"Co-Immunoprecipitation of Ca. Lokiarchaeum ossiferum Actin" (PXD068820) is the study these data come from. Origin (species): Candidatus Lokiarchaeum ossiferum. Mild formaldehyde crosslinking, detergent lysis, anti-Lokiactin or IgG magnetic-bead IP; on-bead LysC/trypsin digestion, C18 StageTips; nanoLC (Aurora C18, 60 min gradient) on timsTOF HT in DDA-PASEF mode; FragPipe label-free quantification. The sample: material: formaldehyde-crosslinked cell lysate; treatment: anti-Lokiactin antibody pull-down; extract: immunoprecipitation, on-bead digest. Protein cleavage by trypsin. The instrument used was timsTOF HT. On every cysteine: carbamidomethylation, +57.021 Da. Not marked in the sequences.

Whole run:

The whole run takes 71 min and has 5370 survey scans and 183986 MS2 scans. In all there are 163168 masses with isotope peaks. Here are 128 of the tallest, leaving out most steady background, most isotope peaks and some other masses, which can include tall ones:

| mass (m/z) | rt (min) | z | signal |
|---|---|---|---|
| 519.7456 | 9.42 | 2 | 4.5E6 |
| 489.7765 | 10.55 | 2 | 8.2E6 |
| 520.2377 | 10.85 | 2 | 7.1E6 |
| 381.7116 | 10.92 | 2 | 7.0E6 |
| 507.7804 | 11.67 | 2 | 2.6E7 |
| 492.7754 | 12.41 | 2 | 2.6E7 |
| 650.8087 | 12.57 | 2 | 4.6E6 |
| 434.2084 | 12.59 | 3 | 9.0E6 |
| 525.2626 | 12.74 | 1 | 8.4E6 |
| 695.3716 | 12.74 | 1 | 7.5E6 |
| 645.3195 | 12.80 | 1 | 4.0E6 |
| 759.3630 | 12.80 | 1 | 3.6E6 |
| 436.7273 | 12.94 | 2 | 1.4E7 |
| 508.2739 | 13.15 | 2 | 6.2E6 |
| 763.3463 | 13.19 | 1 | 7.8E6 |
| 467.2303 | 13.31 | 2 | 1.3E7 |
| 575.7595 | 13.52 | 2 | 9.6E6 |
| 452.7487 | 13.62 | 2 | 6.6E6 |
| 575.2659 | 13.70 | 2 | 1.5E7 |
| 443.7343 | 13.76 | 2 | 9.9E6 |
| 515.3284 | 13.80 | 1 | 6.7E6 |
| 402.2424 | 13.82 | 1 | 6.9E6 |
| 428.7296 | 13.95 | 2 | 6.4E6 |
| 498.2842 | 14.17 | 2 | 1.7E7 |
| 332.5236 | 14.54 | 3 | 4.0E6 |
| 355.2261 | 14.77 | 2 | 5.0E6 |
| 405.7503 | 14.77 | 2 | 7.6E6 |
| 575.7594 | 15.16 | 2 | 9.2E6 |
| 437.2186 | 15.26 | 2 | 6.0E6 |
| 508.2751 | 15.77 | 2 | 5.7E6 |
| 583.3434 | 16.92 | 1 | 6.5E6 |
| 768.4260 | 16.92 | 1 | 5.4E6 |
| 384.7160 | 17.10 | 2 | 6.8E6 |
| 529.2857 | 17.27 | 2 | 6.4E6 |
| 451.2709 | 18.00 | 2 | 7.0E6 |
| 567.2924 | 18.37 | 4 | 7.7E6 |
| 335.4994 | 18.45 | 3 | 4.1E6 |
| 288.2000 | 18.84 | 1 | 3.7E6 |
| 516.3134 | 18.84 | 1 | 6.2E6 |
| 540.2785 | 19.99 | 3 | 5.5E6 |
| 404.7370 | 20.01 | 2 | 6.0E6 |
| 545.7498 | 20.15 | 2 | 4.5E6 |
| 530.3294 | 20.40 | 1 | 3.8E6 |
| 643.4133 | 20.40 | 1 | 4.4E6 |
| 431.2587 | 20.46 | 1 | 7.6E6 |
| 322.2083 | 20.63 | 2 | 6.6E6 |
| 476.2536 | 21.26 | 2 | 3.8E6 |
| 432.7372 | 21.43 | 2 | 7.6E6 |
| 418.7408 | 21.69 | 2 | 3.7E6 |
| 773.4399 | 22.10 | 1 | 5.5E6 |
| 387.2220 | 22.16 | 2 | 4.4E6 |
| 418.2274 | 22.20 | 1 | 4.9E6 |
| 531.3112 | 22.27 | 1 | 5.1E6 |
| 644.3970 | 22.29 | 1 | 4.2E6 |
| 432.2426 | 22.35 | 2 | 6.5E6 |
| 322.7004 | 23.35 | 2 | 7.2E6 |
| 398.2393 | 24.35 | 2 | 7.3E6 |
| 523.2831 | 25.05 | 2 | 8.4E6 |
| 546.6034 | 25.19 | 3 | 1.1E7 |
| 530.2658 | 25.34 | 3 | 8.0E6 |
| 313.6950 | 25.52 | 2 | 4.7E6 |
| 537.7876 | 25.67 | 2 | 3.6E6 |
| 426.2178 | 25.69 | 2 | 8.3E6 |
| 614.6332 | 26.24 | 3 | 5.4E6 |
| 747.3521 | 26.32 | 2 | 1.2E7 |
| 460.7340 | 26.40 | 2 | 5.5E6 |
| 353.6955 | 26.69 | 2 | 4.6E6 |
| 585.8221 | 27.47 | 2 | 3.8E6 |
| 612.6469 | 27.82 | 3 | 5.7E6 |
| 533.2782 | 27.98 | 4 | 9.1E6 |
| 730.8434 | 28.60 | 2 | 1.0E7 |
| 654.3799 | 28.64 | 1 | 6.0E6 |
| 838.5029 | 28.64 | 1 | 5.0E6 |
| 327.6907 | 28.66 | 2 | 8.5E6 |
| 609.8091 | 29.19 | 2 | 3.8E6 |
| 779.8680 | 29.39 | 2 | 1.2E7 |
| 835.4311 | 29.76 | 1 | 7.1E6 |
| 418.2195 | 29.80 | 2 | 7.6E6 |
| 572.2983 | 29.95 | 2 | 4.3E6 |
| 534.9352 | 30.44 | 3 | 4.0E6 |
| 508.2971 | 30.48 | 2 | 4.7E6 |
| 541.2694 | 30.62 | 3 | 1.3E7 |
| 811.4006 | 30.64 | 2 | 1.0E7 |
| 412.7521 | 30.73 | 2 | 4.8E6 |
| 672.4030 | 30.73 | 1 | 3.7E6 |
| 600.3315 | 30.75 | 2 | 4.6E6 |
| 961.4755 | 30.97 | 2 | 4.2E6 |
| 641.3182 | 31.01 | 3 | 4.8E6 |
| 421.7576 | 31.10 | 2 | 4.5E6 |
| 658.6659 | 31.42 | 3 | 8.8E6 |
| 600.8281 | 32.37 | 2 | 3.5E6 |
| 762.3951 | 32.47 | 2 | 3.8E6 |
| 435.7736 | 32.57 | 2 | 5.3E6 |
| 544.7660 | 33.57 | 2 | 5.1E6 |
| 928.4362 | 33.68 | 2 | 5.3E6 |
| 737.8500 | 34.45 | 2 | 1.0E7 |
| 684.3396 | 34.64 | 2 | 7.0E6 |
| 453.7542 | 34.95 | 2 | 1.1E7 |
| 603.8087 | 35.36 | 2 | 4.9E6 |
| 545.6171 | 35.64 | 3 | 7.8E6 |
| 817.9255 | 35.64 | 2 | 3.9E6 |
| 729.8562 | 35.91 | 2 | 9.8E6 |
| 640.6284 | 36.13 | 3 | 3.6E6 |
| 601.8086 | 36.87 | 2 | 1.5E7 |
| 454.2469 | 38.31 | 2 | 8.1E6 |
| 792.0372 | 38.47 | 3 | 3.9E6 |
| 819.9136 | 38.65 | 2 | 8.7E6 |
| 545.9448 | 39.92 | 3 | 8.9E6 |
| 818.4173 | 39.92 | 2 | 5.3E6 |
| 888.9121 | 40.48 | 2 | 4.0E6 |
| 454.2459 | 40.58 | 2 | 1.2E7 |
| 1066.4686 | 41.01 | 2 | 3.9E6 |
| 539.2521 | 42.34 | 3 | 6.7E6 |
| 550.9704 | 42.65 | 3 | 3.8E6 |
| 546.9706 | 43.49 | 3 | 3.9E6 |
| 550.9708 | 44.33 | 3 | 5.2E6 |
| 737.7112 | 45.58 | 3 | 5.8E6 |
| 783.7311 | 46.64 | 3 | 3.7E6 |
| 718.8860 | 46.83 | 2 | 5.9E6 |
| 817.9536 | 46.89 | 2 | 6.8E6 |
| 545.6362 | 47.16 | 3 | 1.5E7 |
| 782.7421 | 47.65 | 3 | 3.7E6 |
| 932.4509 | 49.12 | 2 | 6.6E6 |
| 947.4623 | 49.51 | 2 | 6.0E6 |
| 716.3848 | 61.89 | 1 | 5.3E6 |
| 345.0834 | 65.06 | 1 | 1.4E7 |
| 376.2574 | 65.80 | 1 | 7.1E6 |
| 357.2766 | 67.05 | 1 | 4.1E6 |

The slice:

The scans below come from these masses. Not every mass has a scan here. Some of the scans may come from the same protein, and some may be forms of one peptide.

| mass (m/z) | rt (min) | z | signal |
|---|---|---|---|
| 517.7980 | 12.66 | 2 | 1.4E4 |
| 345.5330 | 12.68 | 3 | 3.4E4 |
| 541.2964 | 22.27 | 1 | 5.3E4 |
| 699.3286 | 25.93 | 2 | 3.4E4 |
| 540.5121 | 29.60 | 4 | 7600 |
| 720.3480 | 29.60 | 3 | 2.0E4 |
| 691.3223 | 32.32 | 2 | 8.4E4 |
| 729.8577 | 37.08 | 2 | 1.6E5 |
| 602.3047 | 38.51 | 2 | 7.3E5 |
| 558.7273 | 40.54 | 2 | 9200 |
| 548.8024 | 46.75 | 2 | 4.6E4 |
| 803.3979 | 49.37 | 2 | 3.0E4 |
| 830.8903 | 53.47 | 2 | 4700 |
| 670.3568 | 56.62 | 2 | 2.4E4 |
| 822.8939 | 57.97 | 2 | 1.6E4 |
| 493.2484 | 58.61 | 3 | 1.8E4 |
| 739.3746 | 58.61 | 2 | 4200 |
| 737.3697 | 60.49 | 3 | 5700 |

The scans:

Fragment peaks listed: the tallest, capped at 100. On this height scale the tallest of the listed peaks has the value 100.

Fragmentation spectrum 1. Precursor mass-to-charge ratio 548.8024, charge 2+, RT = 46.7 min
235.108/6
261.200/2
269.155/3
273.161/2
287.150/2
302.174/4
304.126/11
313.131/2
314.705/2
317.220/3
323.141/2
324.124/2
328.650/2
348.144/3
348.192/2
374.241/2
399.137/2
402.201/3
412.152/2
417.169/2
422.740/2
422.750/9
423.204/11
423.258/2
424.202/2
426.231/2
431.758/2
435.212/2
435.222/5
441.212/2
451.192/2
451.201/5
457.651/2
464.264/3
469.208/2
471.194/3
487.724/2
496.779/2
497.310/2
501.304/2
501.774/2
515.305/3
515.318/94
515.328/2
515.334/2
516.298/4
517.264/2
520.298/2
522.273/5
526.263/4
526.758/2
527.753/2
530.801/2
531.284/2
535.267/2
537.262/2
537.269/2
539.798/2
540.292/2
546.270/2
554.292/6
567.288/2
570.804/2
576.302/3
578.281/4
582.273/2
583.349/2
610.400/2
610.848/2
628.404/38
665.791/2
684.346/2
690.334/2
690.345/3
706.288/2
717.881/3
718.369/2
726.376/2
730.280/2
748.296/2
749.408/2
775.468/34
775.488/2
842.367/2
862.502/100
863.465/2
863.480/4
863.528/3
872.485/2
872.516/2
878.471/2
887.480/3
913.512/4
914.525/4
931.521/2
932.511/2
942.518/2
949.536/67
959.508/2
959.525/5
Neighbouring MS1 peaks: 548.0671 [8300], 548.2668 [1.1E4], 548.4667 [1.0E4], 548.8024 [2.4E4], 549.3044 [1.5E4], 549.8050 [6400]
Annotation: 317.22 (y3) | 515.32 (y5) | 628.40 (y6) | 314.71 (y6^2+) | 775.47 (y7) | 862.50 (y8) | 431.76 (y8^2+) | 949.54 (y9) | 235.11 (b2) | 469.21 (b4) | 497.31 (y5-H2O) | 422.75 (y8-H2O^2+) | 931.52 (y9-H2O) | 932.51 (y9-NH3) | 304.13 (b3-H2O) | 451.20 (b4-H2O) | 441.21 (a4) | 539.80 (precursor-H2O^2+) | 540.29 (precursor-NH3^2+) | 348.19 (internal-SFI) | 435.22 (internal-SSFI)
Ranking:
  FSSFIPTGIK (0.99)
Protein: Tubulin-like protein CetZ (NEF87_000709, A0ABY6HLN9)

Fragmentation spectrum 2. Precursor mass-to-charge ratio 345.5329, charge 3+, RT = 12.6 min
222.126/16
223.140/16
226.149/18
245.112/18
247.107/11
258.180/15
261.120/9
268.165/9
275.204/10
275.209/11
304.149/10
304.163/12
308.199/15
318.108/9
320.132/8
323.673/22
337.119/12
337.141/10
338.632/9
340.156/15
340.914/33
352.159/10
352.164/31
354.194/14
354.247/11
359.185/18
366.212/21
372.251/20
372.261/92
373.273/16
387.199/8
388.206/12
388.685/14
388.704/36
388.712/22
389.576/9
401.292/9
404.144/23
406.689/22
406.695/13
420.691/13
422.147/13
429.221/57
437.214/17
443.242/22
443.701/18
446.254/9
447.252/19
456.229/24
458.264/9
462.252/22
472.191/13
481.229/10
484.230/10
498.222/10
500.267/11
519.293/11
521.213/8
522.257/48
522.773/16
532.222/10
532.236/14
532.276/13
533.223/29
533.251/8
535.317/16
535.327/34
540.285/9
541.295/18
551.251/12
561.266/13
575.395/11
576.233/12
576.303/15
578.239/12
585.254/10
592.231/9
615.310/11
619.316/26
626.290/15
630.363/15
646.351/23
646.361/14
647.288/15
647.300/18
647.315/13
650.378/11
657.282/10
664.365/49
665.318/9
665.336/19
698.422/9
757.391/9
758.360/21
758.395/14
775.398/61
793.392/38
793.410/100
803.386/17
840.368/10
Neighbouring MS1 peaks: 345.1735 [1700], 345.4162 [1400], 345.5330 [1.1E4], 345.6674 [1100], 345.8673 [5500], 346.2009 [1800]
Annotation: 275.21 (y2) | 372.26 (y3) | 535.33 (y4) | 268.17 (y4^2+) | 664.37 (y5) | 222.13 (y5^3+) | 793.41 (y6) | 500.27 (b4) | 258.18 (y2-NH3) | 646.35 (y5-H2O) | 775.40 (y6-H2O) | 388.21 (y6-H2O^2+)
Ranking:
  IKEEYPKK (0.95)
Protein: Tubulin-like protein CetZ (NEF87_000709, A0ABY6HLN9)

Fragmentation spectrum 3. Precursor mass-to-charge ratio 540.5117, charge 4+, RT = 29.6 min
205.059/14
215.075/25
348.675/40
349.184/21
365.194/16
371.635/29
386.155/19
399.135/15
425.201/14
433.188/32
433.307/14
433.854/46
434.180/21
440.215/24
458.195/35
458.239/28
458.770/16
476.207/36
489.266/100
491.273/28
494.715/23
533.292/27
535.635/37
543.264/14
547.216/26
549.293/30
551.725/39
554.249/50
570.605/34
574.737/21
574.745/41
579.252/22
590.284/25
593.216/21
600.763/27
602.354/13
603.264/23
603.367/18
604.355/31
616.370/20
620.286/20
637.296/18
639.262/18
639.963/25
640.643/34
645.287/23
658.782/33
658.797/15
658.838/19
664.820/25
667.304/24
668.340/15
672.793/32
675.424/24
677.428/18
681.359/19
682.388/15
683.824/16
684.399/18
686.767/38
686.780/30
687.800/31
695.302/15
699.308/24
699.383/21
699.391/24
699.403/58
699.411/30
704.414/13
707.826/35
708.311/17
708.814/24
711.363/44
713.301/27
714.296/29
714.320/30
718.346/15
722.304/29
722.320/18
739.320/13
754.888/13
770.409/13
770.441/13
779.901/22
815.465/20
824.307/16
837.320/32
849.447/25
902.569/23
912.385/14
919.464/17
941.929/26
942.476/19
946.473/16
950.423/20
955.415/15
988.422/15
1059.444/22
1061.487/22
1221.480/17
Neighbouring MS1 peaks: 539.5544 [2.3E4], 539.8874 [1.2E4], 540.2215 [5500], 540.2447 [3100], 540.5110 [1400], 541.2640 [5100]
Annotation: 489.27 (y5) | 602.35 (y6) | 699.40 (y7) | 770.44 (y8) | 639.96 (y18^3+) | 739.32 (b6) | 695.30 (b12^2+) | 950.42 (b18^2+) | 600.76 (b10-H2O^2+)
Ranking:
  QICAEHNLDHNGAPIGGDIK (0.90)
Protein: Tubulin-like protein CetZ (NEF87_000709, A0ABY6HLN9)

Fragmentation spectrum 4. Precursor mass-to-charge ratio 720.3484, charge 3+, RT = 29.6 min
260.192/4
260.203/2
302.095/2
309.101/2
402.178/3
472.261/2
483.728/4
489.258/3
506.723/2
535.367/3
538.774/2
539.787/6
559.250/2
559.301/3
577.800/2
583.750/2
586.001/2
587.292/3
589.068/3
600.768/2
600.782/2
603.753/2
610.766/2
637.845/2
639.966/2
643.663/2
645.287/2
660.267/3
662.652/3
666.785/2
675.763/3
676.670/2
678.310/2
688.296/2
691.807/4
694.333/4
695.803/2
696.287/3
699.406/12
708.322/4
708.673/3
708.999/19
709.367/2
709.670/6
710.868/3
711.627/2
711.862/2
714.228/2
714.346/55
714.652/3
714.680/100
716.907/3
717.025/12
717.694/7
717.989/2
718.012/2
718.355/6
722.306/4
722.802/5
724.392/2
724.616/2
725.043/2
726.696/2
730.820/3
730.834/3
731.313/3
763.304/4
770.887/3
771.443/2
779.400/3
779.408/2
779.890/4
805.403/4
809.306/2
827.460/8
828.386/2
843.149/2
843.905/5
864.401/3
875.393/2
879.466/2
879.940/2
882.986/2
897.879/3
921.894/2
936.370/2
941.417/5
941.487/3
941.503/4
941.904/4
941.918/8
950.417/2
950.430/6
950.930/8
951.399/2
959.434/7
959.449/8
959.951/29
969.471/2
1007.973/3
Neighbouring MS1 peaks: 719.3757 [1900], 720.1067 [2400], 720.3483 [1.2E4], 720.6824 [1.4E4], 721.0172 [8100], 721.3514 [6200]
The same neutral mass as scan 3, in a different charge state and at about the same time. The peaks in common include that scan's b18^2+, y5, y7 and y18^3+.
Annotation: 260.19 (y2) | 489.26 (y5) | 699.41 (y7) | 827.46 (y9) | 941.50 (y10) | 539.79 (y11^2+) | 710.87 (y14^2+) | 779.40 (y15^2+) | 843.91 (y16^2+) | 959.45 (y18^2+) | 639.97 (y18^3+) | 402.18 (b3) | 483.73 (b8^2+) | 666.79 (b11^2+) | 730.82 (b13^2+) | 864.40 (b16^2+) | 950.42 (b18^2+) | 770.89 (y15-NH3^2+) | 950.43 (y18-H2O^2+) | 950.93 (y18-NH3^2+) | 722.31 (b6-NH3) | 600.77 (b10-H2O^2+) | 941.42 (b18-H2O^2+) | 941.90 (b18-NH3^2+) | 714.35 (precursor-H2O^3+) | 714.68 (precursor-NH3^3+)
Ranking:
  QICAEHNLDHNGAPIGGDIK (0.99)
Protein: Tubulin-like protein CetZ (NEF87_000709, A0ABY6HLN9)

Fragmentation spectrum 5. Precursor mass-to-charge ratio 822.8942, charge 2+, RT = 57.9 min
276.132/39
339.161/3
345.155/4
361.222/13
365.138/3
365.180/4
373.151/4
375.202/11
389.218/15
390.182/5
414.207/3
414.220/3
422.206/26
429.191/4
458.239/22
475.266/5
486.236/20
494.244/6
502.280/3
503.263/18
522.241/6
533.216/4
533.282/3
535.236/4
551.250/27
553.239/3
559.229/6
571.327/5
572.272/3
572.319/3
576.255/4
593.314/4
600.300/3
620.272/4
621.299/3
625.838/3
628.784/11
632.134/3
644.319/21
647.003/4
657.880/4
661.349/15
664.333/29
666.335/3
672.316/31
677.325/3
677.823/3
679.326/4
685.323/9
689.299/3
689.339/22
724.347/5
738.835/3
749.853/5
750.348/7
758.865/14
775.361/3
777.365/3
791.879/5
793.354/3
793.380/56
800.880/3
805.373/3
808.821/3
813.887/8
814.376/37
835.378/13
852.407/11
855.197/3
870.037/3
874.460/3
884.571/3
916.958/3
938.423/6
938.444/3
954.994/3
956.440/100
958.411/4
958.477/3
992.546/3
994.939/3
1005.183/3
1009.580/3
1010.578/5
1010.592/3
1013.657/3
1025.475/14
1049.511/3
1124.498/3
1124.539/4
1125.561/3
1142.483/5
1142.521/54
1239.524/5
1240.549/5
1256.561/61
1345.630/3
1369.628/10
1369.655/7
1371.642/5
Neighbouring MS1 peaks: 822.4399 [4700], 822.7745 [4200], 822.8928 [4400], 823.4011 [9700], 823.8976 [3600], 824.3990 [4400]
Annotation: 365.18 (y3) | 422.21 (y4) | 551.25 (y5) | 664.33 (y6) | 793.38 (y7) | 956.44 (y8) | 1142.52 (y9) | 1256.56 (y10) | 628.78 (y10^2+) | 1369.66 (y11) | 685.32 (y11^2+) | 758.87 (y12^2+) | 276.13 (b3) | 389.22 (b4) | 503.26 (b5) | 689.34 (b6) | 852.41 (b7) | 775.36 (y7-H2O) | 938.42 (y8-H2O) | 1124.50 (y9-H2O) | 1239.52 (y10-NH3) | 620.27 (y10-NH3^2+) | 749.85 (y12-H2O^2+) | 750.35 (y12-NH3^2+) | 486.24 (b5-NH3) | 672.32 (b6-NH3) | 835.38 (b7-NH3) | 361.22 (a4) | 475.27 (a5) | 661.35 (a6) | 813.89 (precursor-H2O^2+) | 814.38 (precursor-NH3^2+) | 375.20 (internal-FLN) | 535.24 (internal-YEIE)
Ranking:
  GAFLNWYEIEGMSK (0.99)
Protein: Tubulin-like protein CetZ (NEF87_000709, A0ABY6HLN9)

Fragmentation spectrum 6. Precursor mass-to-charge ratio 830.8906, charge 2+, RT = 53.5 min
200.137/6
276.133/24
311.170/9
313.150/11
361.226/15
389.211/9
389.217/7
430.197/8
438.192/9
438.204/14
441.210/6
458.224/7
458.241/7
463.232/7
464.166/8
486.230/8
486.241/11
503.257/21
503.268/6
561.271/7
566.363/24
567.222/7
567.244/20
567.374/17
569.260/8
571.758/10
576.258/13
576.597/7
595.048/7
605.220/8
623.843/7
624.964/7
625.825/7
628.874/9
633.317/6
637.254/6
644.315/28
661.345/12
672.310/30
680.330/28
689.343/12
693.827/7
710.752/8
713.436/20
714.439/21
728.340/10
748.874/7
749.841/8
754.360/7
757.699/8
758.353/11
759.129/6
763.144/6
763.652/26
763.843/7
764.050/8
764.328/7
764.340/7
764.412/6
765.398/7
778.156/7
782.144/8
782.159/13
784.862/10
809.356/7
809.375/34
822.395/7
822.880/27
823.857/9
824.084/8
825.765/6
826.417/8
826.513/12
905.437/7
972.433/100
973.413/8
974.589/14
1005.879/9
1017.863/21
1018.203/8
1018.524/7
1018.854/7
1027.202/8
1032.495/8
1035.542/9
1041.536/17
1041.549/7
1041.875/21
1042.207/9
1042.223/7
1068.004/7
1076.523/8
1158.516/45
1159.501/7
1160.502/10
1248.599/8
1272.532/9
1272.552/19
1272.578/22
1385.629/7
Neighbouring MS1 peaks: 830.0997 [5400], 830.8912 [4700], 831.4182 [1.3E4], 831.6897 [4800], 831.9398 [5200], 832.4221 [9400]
Compared with scan 5, the neutral mass is about 15.99 Da heavier. Shared peaks include that scan's b3, b4, b5 and b6. Shifted by that mass: scan 5's y4 to 438.20, y5 to 567.24, y6 to 680.33, y7 to 809.38, y8 to 972.43.
Annotation: 438.20 (y4) | 567.24 (y5) | 680.33 (y6) | 809.38 (y7) | 972.43 (y8) | 1158.52 (y9) | 1272.55 (y10) | 1385.63 (y11) | 276.13 (b3) | 389.22 (b4) | 503.26 (b5) | 689.34 (b6) | 758.35 (y12-NH3^2+) | 486.23 (b5-NH3) | 672.31 (b6-NH3) | 1076.52 (b9-H2O) | 361.23 (a4) | 661.35 (a6)
Ranking:
  GAFLNWYEIEGM(+15.99)SK (0.99)
Protein: Tubulin-like protein CetZ (NEF87_000709, A0ABY6HLN9)

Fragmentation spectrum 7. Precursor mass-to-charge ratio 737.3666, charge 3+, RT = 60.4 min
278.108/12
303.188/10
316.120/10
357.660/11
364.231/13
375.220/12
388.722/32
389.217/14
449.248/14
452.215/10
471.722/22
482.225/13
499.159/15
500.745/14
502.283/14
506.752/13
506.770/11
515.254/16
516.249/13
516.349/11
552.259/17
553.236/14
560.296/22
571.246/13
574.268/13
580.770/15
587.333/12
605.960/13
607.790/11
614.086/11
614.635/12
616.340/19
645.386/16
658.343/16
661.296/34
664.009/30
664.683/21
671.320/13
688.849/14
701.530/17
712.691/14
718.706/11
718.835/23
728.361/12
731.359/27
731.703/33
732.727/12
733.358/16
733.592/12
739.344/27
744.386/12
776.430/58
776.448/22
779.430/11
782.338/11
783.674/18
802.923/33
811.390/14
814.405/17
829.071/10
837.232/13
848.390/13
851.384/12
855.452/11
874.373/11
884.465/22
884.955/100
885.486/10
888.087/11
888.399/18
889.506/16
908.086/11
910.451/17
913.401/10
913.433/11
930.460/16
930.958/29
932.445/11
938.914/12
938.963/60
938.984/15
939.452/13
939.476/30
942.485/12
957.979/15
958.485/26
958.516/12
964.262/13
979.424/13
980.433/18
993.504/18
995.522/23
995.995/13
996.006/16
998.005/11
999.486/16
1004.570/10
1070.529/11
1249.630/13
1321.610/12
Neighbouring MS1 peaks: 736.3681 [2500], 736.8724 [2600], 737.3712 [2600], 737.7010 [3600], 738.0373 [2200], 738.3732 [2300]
Annotation: 516.35 (y4) | 645.39 (y5) | 776.43 (y6) | 388.72 (y6^2+) | 889.51 (y7) | 502.28 (y8^2+) | 616.34 (y10^2+) | 910.45 (y15^2+) | 938.96 (y16^2+) | 995.52 (y17^2+) | 664.01 (y17^3+) | 733.36 (b7) | 848.39 (b8) | 979.42 (b9) | 1321.61 (b12) | 661.30 (b12^2+) | 930.46 (y16-NH3^2+) | 731.36 (precursor-H2O^3+) | 731.70 (precursor-NH3^3+) | 930.96 (y16-NH3^2+ isotope)
Ranking:
  GYLGEGRDMIDNIMEQLKK (0.99)
Protein: Tubulin-like protein CetZ (NEF87_000709, A0ABY6HLN9)

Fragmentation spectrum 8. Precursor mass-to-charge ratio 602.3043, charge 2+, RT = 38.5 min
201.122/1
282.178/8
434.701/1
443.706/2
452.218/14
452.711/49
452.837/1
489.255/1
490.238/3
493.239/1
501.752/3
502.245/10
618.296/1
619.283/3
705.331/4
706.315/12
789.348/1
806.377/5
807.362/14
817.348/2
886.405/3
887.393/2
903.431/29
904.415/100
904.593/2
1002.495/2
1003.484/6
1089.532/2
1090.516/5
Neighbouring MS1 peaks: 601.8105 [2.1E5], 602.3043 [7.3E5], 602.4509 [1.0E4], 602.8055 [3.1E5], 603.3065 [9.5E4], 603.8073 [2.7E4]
Annotation: 490.24 (y3) | 619.28 (y4) | 706.32 (y5) | 807.36 (y6) | 904.42 (y7) | 452.71 (y7^2+) | 1003.48 (y8) | 502.25 (y8^2+) | 1090.52 (y9) | 201.12 (b2) | 789.35 (y6-H2O) | 886.41 (y7-H2O) | 887.39 (y7-NH3) | 443.71 (y7-H2O^2+) | 493.24 (y8-H2O^2+) | 282.18 (b3-H2O)
Ranking:
  LSVPTSEWQ(+0.98)R (0.90)

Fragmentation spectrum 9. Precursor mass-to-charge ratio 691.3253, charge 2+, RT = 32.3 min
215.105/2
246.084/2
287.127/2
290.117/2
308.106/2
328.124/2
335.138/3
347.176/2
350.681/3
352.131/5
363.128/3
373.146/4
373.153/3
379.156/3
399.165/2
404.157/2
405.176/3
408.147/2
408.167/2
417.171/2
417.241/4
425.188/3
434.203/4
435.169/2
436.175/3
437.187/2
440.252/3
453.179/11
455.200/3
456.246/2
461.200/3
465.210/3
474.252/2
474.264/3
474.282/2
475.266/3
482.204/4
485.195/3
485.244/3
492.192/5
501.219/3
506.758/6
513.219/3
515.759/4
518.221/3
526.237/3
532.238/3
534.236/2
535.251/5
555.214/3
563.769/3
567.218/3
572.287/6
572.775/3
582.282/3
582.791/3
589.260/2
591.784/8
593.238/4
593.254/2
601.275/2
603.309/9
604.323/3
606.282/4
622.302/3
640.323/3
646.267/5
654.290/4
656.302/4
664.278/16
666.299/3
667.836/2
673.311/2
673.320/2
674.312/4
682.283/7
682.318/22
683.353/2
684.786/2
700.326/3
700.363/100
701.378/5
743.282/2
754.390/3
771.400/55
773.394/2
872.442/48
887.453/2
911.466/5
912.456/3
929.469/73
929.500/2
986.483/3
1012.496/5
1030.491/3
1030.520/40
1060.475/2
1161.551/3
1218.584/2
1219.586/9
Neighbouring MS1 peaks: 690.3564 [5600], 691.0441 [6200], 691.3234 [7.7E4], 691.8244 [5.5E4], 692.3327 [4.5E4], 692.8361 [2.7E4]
Annotation: 417.24 (y3) | 474.26 (y4) | 603.31 (y5) | 700.36 (y6) | 350.68 (y6^2+) | 771.40 (y7) | 872.44 (y8) | 929.47 (y9) | 1030.52 (y10) | 515.76 (y10^2+) | 1161.55 (y11) | 1218.58 (y12) | 352.13 (b3) | 453.18 (b4) | 682.28 (b7) | 911.47 (y9-H2O) | 912.46 (y9-NH3) | 1012.50 (y10-H2O) | 506.76 (y10-H2O^2+) | 572.78 (y11-NH3^2+) | 601.28 (y12-NH3^2+) | 435.17 (b4-H2O) | 492.19 (b5-H2O) | 593.24 (b6-H2O) | 664.28 (b7-H2O) | 1060.48 (b11-H2O) | 654.29 (a7) | 682.32 (precursor-H2O^2+) | 290.12 (internal-GMT)
Ranking:
  YGMTGTAPEGLER (0.99)
Protein: Tubulin-like protein CetZ (NEF87_000709, A0ABY6HLN9)

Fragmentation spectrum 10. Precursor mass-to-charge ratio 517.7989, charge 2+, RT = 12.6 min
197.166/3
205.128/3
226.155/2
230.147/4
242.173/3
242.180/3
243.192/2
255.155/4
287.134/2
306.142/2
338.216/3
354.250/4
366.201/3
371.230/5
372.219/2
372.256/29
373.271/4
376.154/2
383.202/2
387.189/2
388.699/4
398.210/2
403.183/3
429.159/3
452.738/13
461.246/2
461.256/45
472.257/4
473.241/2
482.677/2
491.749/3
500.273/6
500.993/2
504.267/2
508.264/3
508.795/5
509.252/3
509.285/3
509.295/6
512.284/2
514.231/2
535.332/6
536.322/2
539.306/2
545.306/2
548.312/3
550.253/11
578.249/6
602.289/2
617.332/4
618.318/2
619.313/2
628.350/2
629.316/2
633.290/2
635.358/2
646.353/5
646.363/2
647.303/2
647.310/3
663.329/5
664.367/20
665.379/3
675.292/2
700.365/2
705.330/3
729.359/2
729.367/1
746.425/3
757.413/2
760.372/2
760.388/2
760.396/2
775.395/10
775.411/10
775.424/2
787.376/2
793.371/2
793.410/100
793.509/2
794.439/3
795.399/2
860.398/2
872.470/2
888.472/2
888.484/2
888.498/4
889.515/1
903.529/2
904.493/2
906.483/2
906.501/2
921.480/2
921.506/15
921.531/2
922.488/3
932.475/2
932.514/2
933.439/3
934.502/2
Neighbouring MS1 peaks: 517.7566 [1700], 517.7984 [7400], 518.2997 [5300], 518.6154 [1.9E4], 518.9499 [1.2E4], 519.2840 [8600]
The same neutral mass as scan 2, at another charge and at about the same time. Recurring here: that scan's b4, y5 and y6.
Annotation: 664.37 (y5) | 793.41 (y6) | 921.51 (y7) | 461.26 (y7^2+) | 371.23 (b3) | 500.27 (b4) | 663.33 (b5) | 760.39 (b6) | 888.48 (b7) | 354.25 (y3-H2O) | 646.35 (y5-H2O) | 775.40 (y6-H2O) | 388.70 (y6-NH3^2+) | 452.74 (y7-NH3^2+) | 508.80 (precursor-H2O^2+) | 509.29 (precursor-NH3^2+) | 226.16 (internal-PK) | 387.19 (internal-KEE) | 550.25 (internal-KEEY) | 509.30 (precursor-H2O^2+ isotope)
Ranking:
  IKEEYPKK (0.99)
Protein: Tubulin-like protein CetZ (NEF87_000709, A0ABY6HLN9)

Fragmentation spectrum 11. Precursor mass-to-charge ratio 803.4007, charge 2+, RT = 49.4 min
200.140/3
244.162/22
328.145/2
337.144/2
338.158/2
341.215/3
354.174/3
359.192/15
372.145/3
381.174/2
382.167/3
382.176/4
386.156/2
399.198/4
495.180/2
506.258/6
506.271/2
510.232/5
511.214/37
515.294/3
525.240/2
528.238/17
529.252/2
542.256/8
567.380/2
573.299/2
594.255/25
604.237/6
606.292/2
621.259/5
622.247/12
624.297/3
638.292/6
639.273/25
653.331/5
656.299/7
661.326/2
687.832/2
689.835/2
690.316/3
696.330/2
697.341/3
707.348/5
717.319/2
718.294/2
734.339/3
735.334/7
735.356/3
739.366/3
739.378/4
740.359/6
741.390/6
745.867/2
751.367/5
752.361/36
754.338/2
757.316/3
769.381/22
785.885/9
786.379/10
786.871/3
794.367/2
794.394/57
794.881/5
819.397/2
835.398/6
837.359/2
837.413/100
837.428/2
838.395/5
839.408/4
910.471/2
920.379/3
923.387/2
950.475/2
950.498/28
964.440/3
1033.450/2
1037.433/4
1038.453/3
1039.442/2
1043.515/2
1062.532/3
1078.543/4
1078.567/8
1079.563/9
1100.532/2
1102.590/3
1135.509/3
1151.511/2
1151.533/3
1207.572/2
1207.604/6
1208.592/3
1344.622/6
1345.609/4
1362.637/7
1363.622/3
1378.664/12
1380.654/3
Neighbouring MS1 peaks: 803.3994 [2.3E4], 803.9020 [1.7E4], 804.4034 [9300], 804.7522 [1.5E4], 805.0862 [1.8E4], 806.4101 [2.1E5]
Annotation: 244.16 (y2) | 359.19 (y3) | 506.26 (y4) | 653.33 (y5) | 740.36 (y6) | 837.41 (y7) | 950.50 (y8) | 1078.57 (y9) | 1207.60 (y10) | 661.33 (y11^2+) | 1378.66 (y12) | 689.84 (y12^2+) | 739.37 (y13^2+) | 399.20 (b4) | 528.24 (b5) | 656.30 (b6) | 769.38 (b7) | 1100.53 (b10) | 1362.64 (b12) | 819.40 (y7-H2O) | 382.18 (b4-NH3) | 510.23 (b5-H2O) | 511.21 (b5-NH3) | 638.29 (b6-H2O) | 639.27 (b6-NH3) | 751.37 (b7-H2O) | 752.36 (b7-NH3) | 1344.62 (b12-H2O) | 1345.61 (b12-NH3) | 200.14 (a2) | 741.39 (a7) | 794.39 (precursor-H2O^2+) | 794.88 (precursor-NH3^2+) | 594.26 (internal-PSFFD) | 1079.56 (y9 isotope)
Ranking:
  QVGNEQLPSFFDPK (0.99)
Protein: Tubulin-like protein CetZ (NEF87_000709, A0ABY6HLN9)

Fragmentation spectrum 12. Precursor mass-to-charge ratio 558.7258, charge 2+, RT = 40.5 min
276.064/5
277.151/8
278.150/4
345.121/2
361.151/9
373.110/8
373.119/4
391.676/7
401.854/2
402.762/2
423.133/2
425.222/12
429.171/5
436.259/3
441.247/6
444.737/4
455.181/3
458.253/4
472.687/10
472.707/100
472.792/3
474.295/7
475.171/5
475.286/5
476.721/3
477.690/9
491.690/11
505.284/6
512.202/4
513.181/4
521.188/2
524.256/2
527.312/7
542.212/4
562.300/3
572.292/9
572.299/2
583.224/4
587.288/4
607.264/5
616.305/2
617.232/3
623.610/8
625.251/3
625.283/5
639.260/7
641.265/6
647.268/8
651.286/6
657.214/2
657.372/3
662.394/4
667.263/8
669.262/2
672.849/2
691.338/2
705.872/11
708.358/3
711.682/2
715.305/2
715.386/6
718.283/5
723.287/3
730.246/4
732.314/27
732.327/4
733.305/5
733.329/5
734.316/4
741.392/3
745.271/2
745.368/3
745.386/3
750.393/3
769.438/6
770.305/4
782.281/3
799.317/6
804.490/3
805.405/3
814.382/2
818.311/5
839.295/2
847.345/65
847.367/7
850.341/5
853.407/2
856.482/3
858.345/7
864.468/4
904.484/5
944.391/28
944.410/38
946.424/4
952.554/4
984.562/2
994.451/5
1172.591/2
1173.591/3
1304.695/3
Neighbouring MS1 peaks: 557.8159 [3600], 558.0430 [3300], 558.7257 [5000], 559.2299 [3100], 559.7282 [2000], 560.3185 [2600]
Annotation: 278.15 (y2) | 425.22 (y3) | 572.29 (y4) | 732.33 (y5) | 847.35 (y6) | 944.41 (y7) | 472.71 (y7^2+) | 839.30 (b7) | 715.31 (y5-NH3) | 373.12 (internal-PDC) | 423.13 (internal-DCF)
Ranking:
  GDPDCFFMK (0.99)
Protein: Tubulin-like protein CetZ (NEF87_000709, A0ABY6HLN9)

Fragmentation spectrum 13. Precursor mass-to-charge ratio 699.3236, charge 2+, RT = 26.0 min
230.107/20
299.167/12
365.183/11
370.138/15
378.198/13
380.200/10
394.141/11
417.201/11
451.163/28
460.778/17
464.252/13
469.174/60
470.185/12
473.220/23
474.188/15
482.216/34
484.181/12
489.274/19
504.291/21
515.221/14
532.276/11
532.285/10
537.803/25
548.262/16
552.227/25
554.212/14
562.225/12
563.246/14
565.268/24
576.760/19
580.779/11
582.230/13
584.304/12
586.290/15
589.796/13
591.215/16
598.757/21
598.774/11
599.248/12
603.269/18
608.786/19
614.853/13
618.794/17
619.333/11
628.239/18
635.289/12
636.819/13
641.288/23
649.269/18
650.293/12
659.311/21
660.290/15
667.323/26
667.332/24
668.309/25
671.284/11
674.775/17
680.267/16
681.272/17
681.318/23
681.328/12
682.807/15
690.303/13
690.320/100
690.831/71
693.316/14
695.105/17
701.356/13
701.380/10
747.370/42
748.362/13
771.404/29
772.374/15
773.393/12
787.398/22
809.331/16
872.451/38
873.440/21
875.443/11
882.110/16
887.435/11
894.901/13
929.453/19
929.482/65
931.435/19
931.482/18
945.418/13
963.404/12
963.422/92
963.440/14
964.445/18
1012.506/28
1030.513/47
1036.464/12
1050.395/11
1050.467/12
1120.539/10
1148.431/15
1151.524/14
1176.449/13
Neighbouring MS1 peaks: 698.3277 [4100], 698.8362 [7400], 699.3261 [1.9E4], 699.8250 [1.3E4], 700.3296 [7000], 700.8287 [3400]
Compared with scan 9, the neutral mass is about 16.00 Da heavier. Shared peaks include scan 9's y7, y8, y9 and y10. Moved by the same mass: scan 9's b4 to 469.17.
Annotation: 771.40 (y7) | 872.45 (y8) | 929.48 (y9) | 1030.51 (y10) | 469.17 (b4) | 586.29 (y5-NH3) | 1012.51 (y10-H2O) | 608.79 (y12-H2O^2+) | 451.16 (b4-H2O) | 563.25 (b6-CH4SO) | 680.27 (b7-H2O) | 963.40 (b10-H2O) | 667.32 (precursor-CH4SO^2+) | 690.32 (precursor-H2O^2+)
Ranking:
  YGM(+15.99)TGTAPEGLER (0.90)
Protein: Tubulin-like protein CetZ (NEF87_000709, A0ABY6HLN9)

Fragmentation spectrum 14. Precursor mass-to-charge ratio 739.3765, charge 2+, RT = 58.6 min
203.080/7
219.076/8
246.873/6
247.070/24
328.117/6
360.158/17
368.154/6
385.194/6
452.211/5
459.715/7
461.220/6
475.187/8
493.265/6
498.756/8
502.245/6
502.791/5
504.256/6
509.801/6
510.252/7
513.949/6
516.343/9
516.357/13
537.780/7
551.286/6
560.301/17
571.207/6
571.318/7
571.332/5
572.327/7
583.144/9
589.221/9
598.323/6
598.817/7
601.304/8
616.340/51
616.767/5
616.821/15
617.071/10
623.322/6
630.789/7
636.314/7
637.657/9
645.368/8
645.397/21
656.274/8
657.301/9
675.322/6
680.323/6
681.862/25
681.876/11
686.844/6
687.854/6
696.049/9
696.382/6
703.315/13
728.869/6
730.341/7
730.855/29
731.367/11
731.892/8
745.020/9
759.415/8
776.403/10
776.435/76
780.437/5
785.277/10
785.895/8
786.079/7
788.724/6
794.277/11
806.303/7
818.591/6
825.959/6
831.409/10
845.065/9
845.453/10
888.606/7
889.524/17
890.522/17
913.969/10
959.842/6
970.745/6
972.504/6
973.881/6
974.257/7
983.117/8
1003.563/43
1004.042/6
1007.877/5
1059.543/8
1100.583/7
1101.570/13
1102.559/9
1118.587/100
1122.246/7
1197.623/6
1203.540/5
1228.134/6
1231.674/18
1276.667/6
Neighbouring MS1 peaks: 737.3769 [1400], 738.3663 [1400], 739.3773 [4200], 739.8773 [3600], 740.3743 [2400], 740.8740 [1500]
Compared with scan 7, this peptide measures about 732.34 Da lighter. The peaks in common include that scan's y4, y5, y6, y7 and y10^2+.
Annotation: 516.36 (y4) | 645.40 (y5) | 776.44 (y6) | 889.52 (y7) | 1003.56 (y8) | 1118.59 (y9) | 1231.67 (y10) | 616.34 (y10^2+) | 681.86 (y11^2+) | 360.16 (b3) | 475.19 (b4) | 589.22 (b5) | 1203.54 (b10) | 759.42 (y6-NH3) | 1100.58 (y9-H2O) | 1101.57 (y9-NH3) | 551.29 (y9-NH3^2+) | 730.86 (precursor-NH3^2+) | 890.52 (y7 isotope)
Ranking:
  DMIDNIMEQLKK (0.99)
Protein: Tubulin-like protein CetZ (NEF87_000709, A0ABY6HLN9)

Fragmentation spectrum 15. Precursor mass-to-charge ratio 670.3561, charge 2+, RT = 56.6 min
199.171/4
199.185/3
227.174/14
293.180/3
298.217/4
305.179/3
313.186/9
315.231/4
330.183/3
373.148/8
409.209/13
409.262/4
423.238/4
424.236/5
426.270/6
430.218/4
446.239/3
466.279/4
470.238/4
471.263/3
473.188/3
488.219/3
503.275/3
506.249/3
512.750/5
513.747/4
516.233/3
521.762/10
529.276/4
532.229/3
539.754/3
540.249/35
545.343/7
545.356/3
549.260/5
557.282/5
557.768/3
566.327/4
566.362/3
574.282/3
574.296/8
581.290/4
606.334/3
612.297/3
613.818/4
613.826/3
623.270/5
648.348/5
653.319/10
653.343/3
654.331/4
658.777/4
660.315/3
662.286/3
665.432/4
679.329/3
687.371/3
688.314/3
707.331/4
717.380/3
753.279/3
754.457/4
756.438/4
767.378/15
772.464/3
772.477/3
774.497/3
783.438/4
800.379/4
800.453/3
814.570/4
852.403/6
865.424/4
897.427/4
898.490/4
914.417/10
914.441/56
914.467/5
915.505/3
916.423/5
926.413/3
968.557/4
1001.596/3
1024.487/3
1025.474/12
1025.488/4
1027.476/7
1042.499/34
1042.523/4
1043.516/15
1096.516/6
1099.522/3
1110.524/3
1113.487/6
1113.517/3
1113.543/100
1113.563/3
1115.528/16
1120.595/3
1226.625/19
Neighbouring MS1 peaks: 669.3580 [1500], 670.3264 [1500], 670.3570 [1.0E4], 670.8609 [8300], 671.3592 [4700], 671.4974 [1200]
Annotation: 409.21 (y3) | 540.25 (y4) | 653.34 (y5) | 767.38 (y6) | 914.44 (y7) | 1042.50 (y8) | 521.76 (y8^2+) | 1113.54 (y9) | 557.28 (y9^2+) | 1226.63 (y10) | 613.82 (y10^2+) | 227.17 (b2) | 298.22 (b3) | 426.27 (b4) | 687.37 (b6) | 800.45 (b7) | 897.43 (y7-NH3) | 1024.49 (y8-H2O) | 1025.47 (y8-NH3) | 512.75 (y8-H2O^2+) | 1096.52 (y9-NH3) | 783.44 (b7-NH3) | 914.47 (b8-NH3) | 772.48 (a7) | 313.19 (internal-LAQ)
Ranking:
  ILAQFNLMFDK (0.99)
Protein: Tubulin-like protein CetZ (NEF87_000709, A0ABY6HLN9)

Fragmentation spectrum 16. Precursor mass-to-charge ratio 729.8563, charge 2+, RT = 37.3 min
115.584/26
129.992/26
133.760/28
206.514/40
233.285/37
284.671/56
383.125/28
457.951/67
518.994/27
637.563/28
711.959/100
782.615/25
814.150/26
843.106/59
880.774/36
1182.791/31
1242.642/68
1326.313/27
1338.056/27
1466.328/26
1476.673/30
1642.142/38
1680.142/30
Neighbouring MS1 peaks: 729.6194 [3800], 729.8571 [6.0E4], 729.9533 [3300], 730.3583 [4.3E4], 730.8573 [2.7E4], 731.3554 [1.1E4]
Annotation: no assignments
Ranking: unknown

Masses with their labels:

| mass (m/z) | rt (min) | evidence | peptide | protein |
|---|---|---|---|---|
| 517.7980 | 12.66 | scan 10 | IKEEYPKK | Tubulin-like protein CetZ (A0ABY6HLN9) |
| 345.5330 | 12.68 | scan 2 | IKEEYPKK | Tubulin-like protein CetZ (A0ABY6HLN9) |
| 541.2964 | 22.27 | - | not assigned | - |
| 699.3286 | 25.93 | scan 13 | YGM(+15.99)TGTAPEGLER | Tubulin-like protein CetZ (A0ABY6HLN9) |
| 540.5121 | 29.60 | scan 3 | QICAEHNLDHNGAPIGGDIK | Tubulin-like protein CetZ (A0ABY6HLN9) |
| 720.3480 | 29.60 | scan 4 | QICAEHNLDHNGAPIGGDIK | Tubulin-like protein CetZ (A0ABY6HLN9) |
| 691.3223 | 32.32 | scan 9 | YGMTGTAPEGLER | Tubulin-like protein CetZ (A0ABY6HLN9) |
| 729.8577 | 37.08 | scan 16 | not assigned | - |
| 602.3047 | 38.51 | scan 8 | LSVPTSEWQ(+0.98)R | - |
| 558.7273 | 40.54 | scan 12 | GDPDCFFMK | Tubulin-like protein CetZ (A0ABY6HLN9) |
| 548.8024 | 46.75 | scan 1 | FSSFIPTGIK | Tubulin-like protein CetZ (A0ABY6HLN9) |
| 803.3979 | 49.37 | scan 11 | QVGNEQLPSFFDPK | Tubulin-like protein CetZ (A0ABY6HLN9) |
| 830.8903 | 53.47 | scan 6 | GAFLNWYEIEGM(+15.99)SK | Tubulin-like protein CetZ (A0ABY6HLN9) |
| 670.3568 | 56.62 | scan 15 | ILAQFNLMFDK | Tubulin-like protein CetZ (A0ABY6HLN9) |
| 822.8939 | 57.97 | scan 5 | GAFLNWYEIEGMSK | Tubulin-like protein CetZ (A0ABY6HLN9) |
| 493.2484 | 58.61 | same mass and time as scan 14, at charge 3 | DMIDNIMEQLKK | Tubulin-like protein CetZ (A0ABY6HLN9) |
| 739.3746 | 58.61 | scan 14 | DMIDNIMEQLKK | Tubulin-like protein CetZ (A0ABY6HLN9) |
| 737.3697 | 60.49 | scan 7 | GYLGEGRDMIDNIMEQLKK | Tubulin-like protein CetZ (A0ABY6HLN9) |

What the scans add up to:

- Scans 1, 2, 3, 4, 5, 6, 7, 9, 10, 11, 12, 13, 14 and 15: 10 peptides of Tubulin-like protein CetZ (NEF87_000709, A0ABY6HLN9). These scans cover residues 24-52, 74-87, 103-121, 154-161, 338-360 and 378-402 of its 424 residues.